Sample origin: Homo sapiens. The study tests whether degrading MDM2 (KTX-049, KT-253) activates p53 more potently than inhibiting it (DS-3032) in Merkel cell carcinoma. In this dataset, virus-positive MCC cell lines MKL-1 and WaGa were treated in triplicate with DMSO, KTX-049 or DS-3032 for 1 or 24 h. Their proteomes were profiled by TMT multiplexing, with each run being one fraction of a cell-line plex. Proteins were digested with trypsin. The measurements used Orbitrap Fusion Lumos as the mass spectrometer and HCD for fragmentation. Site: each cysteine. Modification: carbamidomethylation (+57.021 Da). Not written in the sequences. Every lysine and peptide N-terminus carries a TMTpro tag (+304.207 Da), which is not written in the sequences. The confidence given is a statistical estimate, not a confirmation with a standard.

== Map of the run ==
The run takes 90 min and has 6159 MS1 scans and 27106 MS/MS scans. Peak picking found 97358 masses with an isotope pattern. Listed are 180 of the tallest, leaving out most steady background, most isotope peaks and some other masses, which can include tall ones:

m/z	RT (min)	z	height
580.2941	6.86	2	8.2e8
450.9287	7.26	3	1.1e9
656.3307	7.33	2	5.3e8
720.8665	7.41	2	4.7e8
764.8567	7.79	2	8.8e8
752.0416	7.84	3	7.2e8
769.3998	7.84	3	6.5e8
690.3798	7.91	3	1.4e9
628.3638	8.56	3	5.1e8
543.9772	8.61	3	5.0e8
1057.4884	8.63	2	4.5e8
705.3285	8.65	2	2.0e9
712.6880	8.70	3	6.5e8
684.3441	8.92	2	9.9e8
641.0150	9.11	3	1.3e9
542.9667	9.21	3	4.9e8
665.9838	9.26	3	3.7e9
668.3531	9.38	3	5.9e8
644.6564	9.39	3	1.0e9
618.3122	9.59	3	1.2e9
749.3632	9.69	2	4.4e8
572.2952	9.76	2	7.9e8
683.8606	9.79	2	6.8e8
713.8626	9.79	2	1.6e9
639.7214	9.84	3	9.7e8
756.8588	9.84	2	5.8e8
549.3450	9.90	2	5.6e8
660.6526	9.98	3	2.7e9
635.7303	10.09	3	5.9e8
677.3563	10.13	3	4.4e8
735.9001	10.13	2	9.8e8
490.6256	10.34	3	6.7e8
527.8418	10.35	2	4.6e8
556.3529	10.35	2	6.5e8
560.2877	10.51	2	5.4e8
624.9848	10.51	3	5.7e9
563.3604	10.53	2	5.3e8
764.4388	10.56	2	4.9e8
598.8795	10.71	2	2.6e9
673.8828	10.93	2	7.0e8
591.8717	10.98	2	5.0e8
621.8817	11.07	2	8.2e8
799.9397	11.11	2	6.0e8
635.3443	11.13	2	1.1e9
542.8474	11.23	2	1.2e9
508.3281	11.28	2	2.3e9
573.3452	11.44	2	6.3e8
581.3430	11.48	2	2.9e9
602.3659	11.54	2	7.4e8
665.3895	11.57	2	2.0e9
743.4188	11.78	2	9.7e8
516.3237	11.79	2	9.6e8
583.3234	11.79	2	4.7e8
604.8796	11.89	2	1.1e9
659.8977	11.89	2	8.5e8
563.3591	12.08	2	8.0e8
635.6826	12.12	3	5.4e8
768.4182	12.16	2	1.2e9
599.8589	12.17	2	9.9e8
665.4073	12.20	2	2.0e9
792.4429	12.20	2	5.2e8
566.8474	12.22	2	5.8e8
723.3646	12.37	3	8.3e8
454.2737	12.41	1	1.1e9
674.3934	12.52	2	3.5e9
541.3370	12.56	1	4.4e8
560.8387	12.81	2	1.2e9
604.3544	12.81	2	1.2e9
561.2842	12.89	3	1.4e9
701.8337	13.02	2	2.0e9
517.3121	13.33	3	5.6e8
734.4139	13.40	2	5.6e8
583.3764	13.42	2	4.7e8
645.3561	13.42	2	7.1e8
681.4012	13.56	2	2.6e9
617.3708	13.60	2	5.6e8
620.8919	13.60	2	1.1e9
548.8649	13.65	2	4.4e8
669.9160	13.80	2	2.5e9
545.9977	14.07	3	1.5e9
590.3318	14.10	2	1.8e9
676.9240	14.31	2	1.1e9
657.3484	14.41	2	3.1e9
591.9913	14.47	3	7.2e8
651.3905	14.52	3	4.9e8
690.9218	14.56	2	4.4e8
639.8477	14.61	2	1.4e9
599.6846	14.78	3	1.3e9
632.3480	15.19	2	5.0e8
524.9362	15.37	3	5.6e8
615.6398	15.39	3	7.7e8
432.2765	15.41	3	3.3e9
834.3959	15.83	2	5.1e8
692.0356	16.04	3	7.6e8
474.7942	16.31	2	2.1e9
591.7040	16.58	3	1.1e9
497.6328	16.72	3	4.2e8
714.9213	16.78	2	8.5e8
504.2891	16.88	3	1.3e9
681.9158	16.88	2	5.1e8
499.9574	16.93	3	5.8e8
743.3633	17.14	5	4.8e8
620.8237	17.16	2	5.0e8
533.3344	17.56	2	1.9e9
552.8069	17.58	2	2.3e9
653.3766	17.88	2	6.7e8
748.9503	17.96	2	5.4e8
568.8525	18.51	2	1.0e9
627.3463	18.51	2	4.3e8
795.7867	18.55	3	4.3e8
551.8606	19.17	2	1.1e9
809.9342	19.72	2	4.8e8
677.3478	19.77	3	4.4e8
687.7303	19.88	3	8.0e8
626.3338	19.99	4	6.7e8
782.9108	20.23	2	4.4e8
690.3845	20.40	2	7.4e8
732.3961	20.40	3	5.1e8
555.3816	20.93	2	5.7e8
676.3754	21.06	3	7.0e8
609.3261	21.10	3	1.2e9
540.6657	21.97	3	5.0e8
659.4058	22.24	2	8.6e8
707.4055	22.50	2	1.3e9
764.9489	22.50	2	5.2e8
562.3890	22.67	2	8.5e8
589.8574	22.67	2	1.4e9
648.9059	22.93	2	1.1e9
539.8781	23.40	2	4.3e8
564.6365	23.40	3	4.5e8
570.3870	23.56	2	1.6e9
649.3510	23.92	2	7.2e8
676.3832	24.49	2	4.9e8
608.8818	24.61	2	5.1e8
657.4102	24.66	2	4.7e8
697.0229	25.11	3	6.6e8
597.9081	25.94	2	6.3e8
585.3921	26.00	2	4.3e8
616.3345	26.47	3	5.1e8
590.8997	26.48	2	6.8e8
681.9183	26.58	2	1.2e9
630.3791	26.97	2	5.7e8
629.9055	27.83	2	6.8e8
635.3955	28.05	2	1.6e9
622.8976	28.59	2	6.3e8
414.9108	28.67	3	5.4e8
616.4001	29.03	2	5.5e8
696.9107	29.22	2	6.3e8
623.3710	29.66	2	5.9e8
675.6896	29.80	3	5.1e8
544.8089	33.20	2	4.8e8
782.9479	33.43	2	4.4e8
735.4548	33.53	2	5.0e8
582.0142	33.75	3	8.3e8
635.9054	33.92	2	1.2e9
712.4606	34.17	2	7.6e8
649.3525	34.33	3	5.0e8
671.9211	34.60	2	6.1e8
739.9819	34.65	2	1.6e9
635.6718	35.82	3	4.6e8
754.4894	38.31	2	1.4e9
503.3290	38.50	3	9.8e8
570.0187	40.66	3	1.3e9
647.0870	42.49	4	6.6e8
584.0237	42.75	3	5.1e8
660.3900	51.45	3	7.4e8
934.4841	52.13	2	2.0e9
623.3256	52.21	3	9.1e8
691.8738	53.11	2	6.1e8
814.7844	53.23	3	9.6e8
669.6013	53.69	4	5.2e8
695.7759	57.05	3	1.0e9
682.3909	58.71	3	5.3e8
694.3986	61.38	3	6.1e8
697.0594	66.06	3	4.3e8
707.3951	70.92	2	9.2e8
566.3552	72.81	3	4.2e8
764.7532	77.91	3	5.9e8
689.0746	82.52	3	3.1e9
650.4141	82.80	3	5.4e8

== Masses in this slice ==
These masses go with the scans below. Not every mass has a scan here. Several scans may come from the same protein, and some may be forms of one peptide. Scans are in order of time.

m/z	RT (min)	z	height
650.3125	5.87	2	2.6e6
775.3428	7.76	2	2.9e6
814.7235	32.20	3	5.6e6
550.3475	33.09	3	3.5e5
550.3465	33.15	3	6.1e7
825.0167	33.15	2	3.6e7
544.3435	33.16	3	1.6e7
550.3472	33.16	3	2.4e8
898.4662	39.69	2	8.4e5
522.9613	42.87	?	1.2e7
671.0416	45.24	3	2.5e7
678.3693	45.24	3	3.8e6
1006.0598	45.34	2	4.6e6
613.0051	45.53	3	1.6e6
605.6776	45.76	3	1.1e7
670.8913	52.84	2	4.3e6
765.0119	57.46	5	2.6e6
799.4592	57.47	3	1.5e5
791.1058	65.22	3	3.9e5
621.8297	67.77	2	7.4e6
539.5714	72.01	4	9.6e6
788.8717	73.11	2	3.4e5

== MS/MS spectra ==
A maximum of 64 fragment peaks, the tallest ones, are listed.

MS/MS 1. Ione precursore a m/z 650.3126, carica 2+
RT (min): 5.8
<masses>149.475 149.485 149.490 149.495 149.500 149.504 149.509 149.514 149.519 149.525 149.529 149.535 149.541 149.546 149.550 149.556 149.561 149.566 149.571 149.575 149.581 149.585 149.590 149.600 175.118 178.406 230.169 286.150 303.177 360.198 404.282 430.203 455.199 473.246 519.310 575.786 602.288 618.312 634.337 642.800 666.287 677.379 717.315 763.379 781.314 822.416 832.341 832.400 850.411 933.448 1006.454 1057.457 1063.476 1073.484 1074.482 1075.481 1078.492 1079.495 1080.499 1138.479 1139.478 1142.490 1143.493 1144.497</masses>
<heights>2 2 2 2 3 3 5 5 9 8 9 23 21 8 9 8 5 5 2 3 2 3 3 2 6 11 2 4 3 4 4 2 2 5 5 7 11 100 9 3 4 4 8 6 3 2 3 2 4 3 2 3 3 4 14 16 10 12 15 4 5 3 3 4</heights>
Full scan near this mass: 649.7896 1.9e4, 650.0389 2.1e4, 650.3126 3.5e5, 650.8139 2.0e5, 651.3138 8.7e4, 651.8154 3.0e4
Plausible peptides:
#1 VDDESM[Oxidation]QR | very likely
Interpreted peaks:
y1 175.118
y2-17 286.150
y2 303.177
b1 404.282
y4-64 473.246
b2 519.310
y5-64 602.288
prec-64(2+) 618.312
b3 634.337
y5 666.287
y6-64 717.315
b4 763.379
y6 781.314
a5 822.416
y7-64 832.341
b5-18 832.400
b5 850.411
b6-64 933.448

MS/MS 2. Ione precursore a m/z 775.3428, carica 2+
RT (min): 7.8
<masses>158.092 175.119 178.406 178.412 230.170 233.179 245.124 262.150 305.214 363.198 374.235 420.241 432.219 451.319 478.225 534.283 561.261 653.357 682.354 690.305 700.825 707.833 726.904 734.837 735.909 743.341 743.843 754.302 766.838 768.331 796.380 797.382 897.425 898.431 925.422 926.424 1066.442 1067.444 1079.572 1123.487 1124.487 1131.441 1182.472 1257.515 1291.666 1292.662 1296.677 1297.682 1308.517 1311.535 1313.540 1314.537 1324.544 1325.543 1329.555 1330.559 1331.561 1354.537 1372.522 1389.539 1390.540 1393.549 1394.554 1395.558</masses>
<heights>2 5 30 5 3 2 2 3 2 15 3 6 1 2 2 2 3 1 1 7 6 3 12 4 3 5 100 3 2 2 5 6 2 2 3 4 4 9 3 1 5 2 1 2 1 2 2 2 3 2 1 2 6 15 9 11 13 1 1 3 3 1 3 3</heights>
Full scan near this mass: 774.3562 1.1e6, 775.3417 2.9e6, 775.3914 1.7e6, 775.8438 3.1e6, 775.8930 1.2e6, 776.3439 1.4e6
Plausible peptides:
#1 DNFDEM[Oxidation]DTSR | very likely
Interpreted peaks:
y1-17 158.092
y1 175.119
y2-17 245.124
y2 262.150
cleaved tag 305.214
y3 363.198
b1 420.241
y4 478.225
b2 534.283
y5-64 561.261
a3 653.357
y6-64 690.305
prec-64(2+) 743.341
y6 754.302
b4 796.380
a5 897.425
a5+i 898.431
b5 925.422
y9-64 1066.442
b7-64 1123.487

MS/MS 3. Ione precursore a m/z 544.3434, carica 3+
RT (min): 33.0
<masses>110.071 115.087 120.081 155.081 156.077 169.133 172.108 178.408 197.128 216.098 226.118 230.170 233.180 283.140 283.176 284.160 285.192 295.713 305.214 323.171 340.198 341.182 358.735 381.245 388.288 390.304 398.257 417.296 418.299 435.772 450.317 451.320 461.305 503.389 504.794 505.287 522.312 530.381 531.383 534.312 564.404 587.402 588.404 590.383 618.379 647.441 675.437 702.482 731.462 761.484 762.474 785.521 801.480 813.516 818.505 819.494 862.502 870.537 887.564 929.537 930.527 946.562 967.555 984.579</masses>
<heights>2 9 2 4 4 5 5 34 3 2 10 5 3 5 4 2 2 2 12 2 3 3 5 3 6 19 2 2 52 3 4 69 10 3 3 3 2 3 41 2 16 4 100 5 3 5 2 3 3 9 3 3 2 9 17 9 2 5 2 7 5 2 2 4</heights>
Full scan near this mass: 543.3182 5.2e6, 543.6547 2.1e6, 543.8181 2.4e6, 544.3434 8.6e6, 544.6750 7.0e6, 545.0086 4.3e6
Plausible peptides:
#1 ILGPQGNT[Dehydrated]IK | very likely
Interpreted peaks:
internal GP 155.081
internal T[Dehydrated]I-28 169.133
internal T[Dehydrated]I 197.128
internal PQ 226.118
internal GPQ 283.140
cleaved tag 305.214
y4(2+) 381.245
a1 390.304
b1 418.299
y1 451.320
a2 503.389
y7(2+) 522.312
b2 531.383
y2 564.404
b3 588.404
y3 647.441
y4 761.484
a5 785.521
y5-17 801.480
b5 813.516
y5 818.505
b6 870.537
y6-17 929.537
y6 946.562
b7-17 967.555
b7 984.579

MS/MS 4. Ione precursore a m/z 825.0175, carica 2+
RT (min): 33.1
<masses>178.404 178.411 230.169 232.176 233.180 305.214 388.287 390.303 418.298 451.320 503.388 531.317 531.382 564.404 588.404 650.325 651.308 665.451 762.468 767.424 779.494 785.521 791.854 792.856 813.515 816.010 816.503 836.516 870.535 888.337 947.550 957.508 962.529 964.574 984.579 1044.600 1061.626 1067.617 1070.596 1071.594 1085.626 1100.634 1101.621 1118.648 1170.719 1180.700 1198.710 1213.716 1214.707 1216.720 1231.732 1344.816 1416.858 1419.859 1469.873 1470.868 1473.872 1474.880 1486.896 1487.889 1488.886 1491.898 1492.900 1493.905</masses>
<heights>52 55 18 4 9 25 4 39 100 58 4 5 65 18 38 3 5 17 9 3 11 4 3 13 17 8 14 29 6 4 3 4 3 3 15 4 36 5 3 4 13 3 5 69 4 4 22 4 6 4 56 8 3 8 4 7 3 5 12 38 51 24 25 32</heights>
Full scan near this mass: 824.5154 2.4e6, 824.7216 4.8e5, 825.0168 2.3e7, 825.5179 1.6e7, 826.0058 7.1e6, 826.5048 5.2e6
Compared with scan 3, the neutral mass is about 18.01 Da heavier. The peaks in common include scan 3's b1, b2, b3, b5, b6, b7, y1 and y2. Shifted by that mass, divided by the ion's charge: scan 3's y3 to 665.451, y4 to 779.494, y5 to 836.516, y6 to 964.574, y7(2+) to 531.317.
Plausible peptides:
#1 ILGPQGNTIK | near certain
Interpreted peaks:
cleaved tag 305.214
a1 390.303
b1 418.298
y1 451.320
a2 503.388
y7(2+) 531.317
b2 531.382
y2 564.404
b3 588.404
y3 665.451
y4-17 762.468
y4 779.494
a5 785.521
b5 813.515
prec-18(2+) 816.010
prec-17(2+) 816.503
y5 836.516
b6 870.535
y6-17 947.550
y6 964.574
b7 984.579
y7-17 1044.600
y7 1061.626
b8-18 1067.617
b8 1085.626
y8-18 1100.634
y8-17 1101.621
y8 1118.648
a9 1170.719
b9-18 1180.700
b9 1198.710
y9-18 1213.716
y9-17 1214.707
y9 1231.732

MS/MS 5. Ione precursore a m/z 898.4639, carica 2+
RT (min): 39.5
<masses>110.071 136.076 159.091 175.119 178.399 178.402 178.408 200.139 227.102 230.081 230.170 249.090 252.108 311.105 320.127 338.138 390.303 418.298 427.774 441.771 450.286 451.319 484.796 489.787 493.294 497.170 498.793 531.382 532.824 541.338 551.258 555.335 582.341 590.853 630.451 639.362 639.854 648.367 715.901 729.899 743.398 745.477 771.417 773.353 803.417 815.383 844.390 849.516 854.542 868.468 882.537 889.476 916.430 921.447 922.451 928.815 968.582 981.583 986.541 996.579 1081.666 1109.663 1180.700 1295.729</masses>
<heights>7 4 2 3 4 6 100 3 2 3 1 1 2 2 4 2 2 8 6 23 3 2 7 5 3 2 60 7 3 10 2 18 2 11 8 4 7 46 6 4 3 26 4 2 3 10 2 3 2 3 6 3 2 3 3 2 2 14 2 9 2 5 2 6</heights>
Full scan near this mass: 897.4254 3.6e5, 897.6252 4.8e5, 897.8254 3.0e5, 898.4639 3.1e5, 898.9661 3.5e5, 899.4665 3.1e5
Plausible peptides:
#1 LIVDHNIADYM[Oxidation]TA | near certain
Interpreted peaks:
H immonium 110.071
Y immonium 136.076
internal M[Oxidation]T 249.090
internal HN 252.108
internal YM[Oxidation] 311.105
y3-18 320.127
y3 338.138
a1 390.303
b1 418.298
b6-18(2+) 489.787
internal ADYM[Oxidation] 497.170
b6(2+) 498.793
b2 531.382
b7(2+) 555.335
b8-17(2+) 582.341
b8(2+) 590.853
b3 630.451
b9-18(2+) 639.362
b9-17(2+) 639.854
b9(2+) 648.367
b10(2+) 729.899
b4 745.477
b11(2+) 803.417
a5 854.542
b5 882.537
a6 968.582
b6 996.579
a7 1081.666
b7 1109.663
b8 1180.700
b9 1295.729

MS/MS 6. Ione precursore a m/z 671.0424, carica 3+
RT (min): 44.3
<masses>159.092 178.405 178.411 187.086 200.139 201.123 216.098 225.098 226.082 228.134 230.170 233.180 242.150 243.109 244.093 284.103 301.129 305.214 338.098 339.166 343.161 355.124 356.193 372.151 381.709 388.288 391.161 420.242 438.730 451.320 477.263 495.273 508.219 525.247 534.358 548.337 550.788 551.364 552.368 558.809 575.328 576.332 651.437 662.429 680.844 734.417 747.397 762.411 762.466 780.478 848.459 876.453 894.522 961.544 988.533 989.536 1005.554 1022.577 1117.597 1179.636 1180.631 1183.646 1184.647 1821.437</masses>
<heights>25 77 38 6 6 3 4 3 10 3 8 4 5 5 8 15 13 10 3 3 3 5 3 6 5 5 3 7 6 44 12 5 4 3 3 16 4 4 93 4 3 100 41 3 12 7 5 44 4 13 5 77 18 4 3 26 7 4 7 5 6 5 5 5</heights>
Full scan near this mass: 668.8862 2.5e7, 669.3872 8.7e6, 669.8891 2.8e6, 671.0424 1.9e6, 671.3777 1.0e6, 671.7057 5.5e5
Plausible peptides:
#1 DGVWNLQNEVTK | near certain
Interpreted peaks:
W immonium 159.092
internal NL-28 200.139
internal VT 201.123
internal NE-28 216.098
internal NE-18 226.082
internal NL 228.134
internal LQ 242.150
internal QN 243.109
internal NE 244.093
internal WN 301.129
cleaved tag 305.214
internal NEV 343.161
internal NLQ 356.193
internal QNE 372.151
b1 420.242
y1 451.320
b2 477.263
y2-18 534.358
a3 548.337
y2 552.368
b3 576.332
y3 651.437
a4 734.417
b4 762.411
y4-18 762.466
y4 780.478
a5 848.459
b5 876.453
y5 894.522
a6 961.544
b6 989.536
y6-17 1005.554
y6 1022.577
b7 1117.597

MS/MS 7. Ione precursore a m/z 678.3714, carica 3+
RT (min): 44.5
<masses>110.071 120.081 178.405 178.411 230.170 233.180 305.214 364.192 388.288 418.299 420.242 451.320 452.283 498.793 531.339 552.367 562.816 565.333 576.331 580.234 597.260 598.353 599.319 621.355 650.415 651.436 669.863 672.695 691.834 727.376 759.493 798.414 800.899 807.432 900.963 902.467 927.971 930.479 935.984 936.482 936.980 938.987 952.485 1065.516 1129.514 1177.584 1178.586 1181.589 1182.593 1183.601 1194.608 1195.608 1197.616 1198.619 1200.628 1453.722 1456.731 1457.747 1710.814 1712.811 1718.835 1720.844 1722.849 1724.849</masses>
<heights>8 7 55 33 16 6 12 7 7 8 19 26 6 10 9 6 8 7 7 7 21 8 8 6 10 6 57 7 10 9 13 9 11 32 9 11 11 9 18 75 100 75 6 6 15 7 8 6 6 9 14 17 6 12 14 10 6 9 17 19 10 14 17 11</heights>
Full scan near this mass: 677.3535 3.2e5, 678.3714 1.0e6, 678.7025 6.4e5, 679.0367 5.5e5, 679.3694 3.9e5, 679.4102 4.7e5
Plausible peptides:
#1 DGVWNLQNEVTK, carrying a sodium ion in place of a proton (+21.982 Da) at an undetermined site | long shot
Interpreted peaks:
cleaved tag 305.214
b1 420.242
y1 451.320
y2 552.367
b3 576.331
y3 651.436
prec-17(3+) 672.695
y11(2+) 807.432

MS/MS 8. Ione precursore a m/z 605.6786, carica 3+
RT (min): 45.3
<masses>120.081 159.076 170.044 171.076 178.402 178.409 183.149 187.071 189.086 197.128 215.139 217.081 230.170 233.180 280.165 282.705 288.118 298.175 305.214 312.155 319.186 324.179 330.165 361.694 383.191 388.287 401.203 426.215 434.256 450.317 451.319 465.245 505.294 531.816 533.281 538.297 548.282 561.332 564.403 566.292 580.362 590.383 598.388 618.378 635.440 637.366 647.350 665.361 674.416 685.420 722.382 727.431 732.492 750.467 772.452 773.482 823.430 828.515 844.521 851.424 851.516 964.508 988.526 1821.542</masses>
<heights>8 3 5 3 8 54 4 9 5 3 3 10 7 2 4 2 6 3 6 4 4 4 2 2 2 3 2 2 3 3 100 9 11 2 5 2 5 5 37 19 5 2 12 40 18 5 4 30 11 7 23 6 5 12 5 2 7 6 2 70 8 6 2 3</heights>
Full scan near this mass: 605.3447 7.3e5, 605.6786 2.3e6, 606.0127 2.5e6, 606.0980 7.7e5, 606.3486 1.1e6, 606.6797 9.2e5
Plausible peptides:
#1 CTVGEITDALK | near certain
Interpreted peaks:
internal GE-28 159.076
internal GE 187.071
internal TD-28 189.086
internal IT-18 197.128
internal IT 215.139
internal TD 217.081
y2(2+) 282.705
internal TDA 288.118
cleaved tag 305.214
internal ITD-18 312.155
internal ITD 330.165
internal GEIT 401.203
y1 451.319
b1 465.245
a2 538.297
b2-18 548.282
y2 564.403
b2 566.292
y3 635.440
a3 637.366
b3-18 647.350
b3 665.361
b4 722.382
y4 750.467
a5 823.430
b5 851.424
y5 851.516
b6 964.508

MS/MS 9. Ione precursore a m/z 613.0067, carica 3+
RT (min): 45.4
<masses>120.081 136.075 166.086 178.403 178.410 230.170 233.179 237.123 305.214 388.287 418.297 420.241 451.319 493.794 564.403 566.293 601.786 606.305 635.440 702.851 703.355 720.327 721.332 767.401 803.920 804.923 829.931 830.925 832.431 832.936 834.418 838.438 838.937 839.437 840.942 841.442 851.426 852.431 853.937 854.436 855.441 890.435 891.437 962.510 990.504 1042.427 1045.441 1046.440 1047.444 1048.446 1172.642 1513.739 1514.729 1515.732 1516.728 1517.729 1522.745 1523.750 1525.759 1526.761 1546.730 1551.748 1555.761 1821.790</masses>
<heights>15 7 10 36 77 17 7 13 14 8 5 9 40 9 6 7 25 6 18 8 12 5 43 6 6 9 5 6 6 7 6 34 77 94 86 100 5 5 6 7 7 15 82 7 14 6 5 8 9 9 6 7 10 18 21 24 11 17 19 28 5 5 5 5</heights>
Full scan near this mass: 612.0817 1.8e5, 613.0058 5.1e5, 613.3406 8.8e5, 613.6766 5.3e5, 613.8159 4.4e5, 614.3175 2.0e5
Plausible peptides:
#1 CTVGEITDALK + a sodium ion in place of a proton (+21.982 Da) (site open) | toss-up
Interpreted peaks:
cleaved tag 305.214
y1 451.319
y6(2+) 493.794
y2 564.403
b2 566.293
y3 635.440
b5 851.426
b5+i 852.431
y8 1172.642

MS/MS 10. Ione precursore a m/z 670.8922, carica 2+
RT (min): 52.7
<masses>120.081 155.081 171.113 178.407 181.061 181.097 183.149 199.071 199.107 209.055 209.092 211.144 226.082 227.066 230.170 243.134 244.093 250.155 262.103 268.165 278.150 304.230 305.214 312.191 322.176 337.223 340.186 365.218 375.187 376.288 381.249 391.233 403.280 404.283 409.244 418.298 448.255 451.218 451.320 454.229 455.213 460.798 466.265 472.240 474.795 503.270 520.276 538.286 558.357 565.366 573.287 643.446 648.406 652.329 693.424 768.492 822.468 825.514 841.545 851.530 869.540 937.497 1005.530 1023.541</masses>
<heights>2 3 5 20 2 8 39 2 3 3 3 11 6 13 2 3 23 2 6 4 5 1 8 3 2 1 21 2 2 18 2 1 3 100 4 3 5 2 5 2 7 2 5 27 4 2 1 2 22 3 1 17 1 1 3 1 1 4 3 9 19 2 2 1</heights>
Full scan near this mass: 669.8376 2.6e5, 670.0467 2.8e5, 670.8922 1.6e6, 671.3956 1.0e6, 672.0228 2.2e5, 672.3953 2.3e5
Plausible peptides:
#1 VPGLPTPIEN | near certain
Interpreted peaks:
internal PG 155.081
internal GL 171.113
internal PT-18 181.097
internal LP-28 183.149
internal PT 199.107
internal LP 211.144
internal IE 243.134
y2-18 244.093
y2 262.103
internal PGL 268.165
cleaved tag 305.214
internal LPT 312.191
internal PIE-18 322.176
internal PIE 340.186
internal PGLP 365.218
y3 375.187
a1 376.288
b1 404.283
internal LPTP 409.244
y4-18 454.229
y4-17 455.213
internal PGLPT 466.265
y4 472.240
internal PTPIE 538.286
b3 558.357
y5 573.287
y6-18 652.329
b5 768.492
a6 841.545
b6-18 851.530
b6 869.540
y9 937.497

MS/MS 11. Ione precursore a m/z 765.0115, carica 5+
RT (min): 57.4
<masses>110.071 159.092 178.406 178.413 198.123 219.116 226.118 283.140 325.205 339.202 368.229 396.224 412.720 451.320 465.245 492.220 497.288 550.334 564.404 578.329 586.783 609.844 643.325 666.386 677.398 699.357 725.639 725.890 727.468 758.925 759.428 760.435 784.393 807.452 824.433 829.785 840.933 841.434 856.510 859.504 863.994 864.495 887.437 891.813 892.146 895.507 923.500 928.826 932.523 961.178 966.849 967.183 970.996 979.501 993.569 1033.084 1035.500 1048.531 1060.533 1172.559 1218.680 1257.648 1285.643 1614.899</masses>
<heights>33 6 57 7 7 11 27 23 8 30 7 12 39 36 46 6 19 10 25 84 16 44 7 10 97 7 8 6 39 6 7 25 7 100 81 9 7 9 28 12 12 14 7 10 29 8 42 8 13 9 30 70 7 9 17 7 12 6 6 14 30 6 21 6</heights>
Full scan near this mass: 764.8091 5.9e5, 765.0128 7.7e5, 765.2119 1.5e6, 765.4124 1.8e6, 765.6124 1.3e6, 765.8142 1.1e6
Plausible peptides:
#1 CIVM[Oxidation]VPQWGTHQTVHLPGQLPQHEYLK | near certain
Interpreted peaks:
H immonium 110.071
W immonium 159.092
internal PQ-28 198.123
internal PQ 226.118
internal PGQ 283.140
internal QLP 339.202
internal LPGQ 396.224
y1 451.320
b1 465.245
internal PQHE 492.220
y5(2+) 497.288
a2 550.334
y2 564.404
b2 578.329
y7(2+) 609.844
y8(2+) 666.386
b3 677.398
y3 727.468
y10(2+) 758.925
y10(2+)+i 759.428
b4-64 760.435
y11(2+) 807.452
b4 824.433
y19(3+) 829.785
y4 856.510
b5-64 859.504
y12(2+) 863.994
y12(2+)+i 864.495
y20(3+) 891.813
y20(3+)+i 892.146
a5 895.507
b5 923.500
y13(2+) 932.523
y22(3+) 966.849
y22(3+)+i 967.183
b14-17(2+) 970.996
b14(2+) 979.501
y5 993.569
y7 1218.680

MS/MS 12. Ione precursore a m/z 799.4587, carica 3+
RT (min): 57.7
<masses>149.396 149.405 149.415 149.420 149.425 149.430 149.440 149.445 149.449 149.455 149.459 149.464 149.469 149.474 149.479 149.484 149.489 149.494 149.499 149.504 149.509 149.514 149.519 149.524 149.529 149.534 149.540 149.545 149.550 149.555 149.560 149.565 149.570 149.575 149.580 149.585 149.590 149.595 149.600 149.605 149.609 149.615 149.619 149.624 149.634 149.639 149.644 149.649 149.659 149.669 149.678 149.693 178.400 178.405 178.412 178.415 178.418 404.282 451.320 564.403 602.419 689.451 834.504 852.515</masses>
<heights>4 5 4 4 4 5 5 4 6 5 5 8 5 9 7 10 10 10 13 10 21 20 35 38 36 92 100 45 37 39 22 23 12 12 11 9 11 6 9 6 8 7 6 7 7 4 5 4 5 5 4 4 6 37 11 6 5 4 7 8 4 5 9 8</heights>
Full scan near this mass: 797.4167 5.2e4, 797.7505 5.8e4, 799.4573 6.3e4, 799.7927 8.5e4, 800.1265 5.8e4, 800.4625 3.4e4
Plausible peptides:
#1 VVVSYPPQSEAELELK | toss-up
#2 VVVSYPPQSEAEIELK | toss-up
The sequence fits with Ile and with Leu.
Interpreted peaks for the first candidate:
b1 404.282
y1 451.320
y2 564.403
b3 602.419
b4 689.451
b5-18 834.504
b5 852.515

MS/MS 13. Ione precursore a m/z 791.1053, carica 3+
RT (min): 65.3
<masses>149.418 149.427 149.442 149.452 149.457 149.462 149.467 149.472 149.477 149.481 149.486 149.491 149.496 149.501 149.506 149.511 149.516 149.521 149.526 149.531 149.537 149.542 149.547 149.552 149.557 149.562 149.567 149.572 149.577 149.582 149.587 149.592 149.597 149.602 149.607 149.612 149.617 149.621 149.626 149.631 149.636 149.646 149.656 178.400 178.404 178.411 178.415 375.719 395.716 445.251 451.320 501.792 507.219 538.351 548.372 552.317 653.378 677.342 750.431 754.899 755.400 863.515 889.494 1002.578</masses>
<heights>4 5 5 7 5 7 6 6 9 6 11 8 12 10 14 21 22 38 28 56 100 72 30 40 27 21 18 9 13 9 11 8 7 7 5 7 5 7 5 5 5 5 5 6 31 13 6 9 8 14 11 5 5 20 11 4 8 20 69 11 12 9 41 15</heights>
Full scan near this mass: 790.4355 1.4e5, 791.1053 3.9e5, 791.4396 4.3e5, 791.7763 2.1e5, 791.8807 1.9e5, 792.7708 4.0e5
Plausible peptides:
#1 GGEELVLTGSNFLPDSK | near certain
Interpreted peaks:
y4(2+) 375.719
y1 451.320
y2 538.351
y3 653.378
b4 677.342
y4 750.431
y5 863.515
b6 889.494
b7 1002.578

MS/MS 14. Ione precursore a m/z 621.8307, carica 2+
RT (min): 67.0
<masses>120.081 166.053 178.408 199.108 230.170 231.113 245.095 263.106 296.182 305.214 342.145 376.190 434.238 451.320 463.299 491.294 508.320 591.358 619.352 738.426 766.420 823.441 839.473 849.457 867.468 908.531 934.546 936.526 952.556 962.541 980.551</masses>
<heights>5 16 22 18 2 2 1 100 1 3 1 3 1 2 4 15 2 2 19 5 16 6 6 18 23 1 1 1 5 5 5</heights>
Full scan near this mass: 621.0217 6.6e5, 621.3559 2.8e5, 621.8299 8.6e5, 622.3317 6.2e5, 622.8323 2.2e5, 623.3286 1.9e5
Plausible peptides:
#1 WQFTLPM[Oxidation] | near certain
Interpreted peaks:
F immonium 120.081
y1 166.053
y2-64 199.108
y2-18 245.095
y2 263.106
cleaved tag 305.214
y3 376.190
a1 463.299
b1 491.294
a2 591.358
b2 619.352
a3 738.426
b3 766.420
a4 839.473
b4-18 849.457
b4 867.468
a5 952.556
b5-18 962.541
b5 980.551

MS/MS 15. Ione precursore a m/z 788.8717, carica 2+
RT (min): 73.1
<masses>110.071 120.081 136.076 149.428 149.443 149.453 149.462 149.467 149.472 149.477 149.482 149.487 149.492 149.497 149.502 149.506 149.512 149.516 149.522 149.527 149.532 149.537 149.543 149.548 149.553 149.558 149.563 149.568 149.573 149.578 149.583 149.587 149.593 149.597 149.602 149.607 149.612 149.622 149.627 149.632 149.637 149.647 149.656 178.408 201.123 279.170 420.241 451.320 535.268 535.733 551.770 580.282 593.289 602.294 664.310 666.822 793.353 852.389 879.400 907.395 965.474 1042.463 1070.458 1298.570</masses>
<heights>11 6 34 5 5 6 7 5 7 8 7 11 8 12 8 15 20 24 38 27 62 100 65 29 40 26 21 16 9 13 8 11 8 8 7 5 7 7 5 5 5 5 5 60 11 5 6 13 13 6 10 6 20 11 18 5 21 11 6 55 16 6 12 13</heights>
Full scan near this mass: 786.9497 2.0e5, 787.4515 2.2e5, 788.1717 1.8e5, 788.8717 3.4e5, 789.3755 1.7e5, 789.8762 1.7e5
Plausible peptides:
#1 DDEENYLDLF | near certain
Interpreted peaks:
F immonium 120.081
Y immonium 136.076
y2 279.170
b1 420.241
b2 535.268
b3 664.310
b4 793.353
a5 879.400
b5 907.395
y8 1042.463
b6 1070.458
b8 1298.570

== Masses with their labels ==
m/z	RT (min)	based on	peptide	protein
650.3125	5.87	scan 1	VDDESM[Oxidation]QR	PRPF8
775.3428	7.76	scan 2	DNFDEM[Oxidation]DTSR	TUBG1
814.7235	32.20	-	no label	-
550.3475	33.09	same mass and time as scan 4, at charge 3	ILGPQGNTIK	KHDRBS1
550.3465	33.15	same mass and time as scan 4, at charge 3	ILGPQGNTIK	KHDRBS1
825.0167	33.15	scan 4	ILGPQGNTIK	KHDRBS1
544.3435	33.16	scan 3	ILGPQGNT[Dehydrated]IK	KHDRBS1
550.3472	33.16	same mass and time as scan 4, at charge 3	ILGPQGNTIK	KHDRBS1
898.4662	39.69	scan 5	LIVDHNIADYM[Oxidation]TA	PRPF8
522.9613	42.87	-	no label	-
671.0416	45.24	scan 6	DGVWNLQNEVTK	PRPF8
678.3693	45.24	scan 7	DGVWNLQNEVTK, carrying a sodium ion in place of a proton (+21.982 Da) at an undetermined site (only a guess)	PRPF8, if the peptide is right
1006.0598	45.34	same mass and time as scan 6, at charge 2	DGVWNLQNEVTK	PRPF8
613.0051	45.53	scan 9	CTVGEITDALK with a sodium ion in place of a proton (+21.982 Da) (unlocalised) (only a guess)	MMUT, if the peptide is right
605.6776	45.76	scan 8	CTVGEITDALK	MMUT
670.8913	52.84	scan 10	VPGLPTPIEN	PRPF8
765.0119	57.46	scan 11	CIVM[Oxidation]VPQWGTHQTVHLPGQLPQHEYLK	PRPF8
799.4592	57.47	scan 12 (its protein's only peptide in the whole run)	VVVSYPPQSEAELELK (I or L uncertain)	SH3RF1 (or a close relative) (rests on one peptide)
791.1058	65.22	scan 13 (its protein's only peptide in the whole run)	GGEELVLTGSNFLPDSK	NFATC4 (rests on one peptide)
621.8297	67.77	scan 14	WQFTLPM[Oxidation]	PRPF8
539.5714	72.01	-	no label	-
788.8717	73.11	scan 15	DDEENYLDLF	KHDRBS1

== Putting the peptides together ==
- Scans 1, 5, 6, 10, 11 and 14: 6 peptides of Pre-mRNA-processing-splicing factor 8 (PRPF8, Q6P2Q9). These scans cover residues 228-234, 728-737, 999-1011, 1211-1222, 1232-1239 and 2144-2170 of its 2335 residues. Scan 7 may belong here too.
- Scans 3, 4 and 15: 2 peptides of KH domain-containing, RNA-binding, signal transduction-associated protein 1 (KHDRBS1, Q07666). These scans cover residues 140-149 and 176-185 of its 443 residues.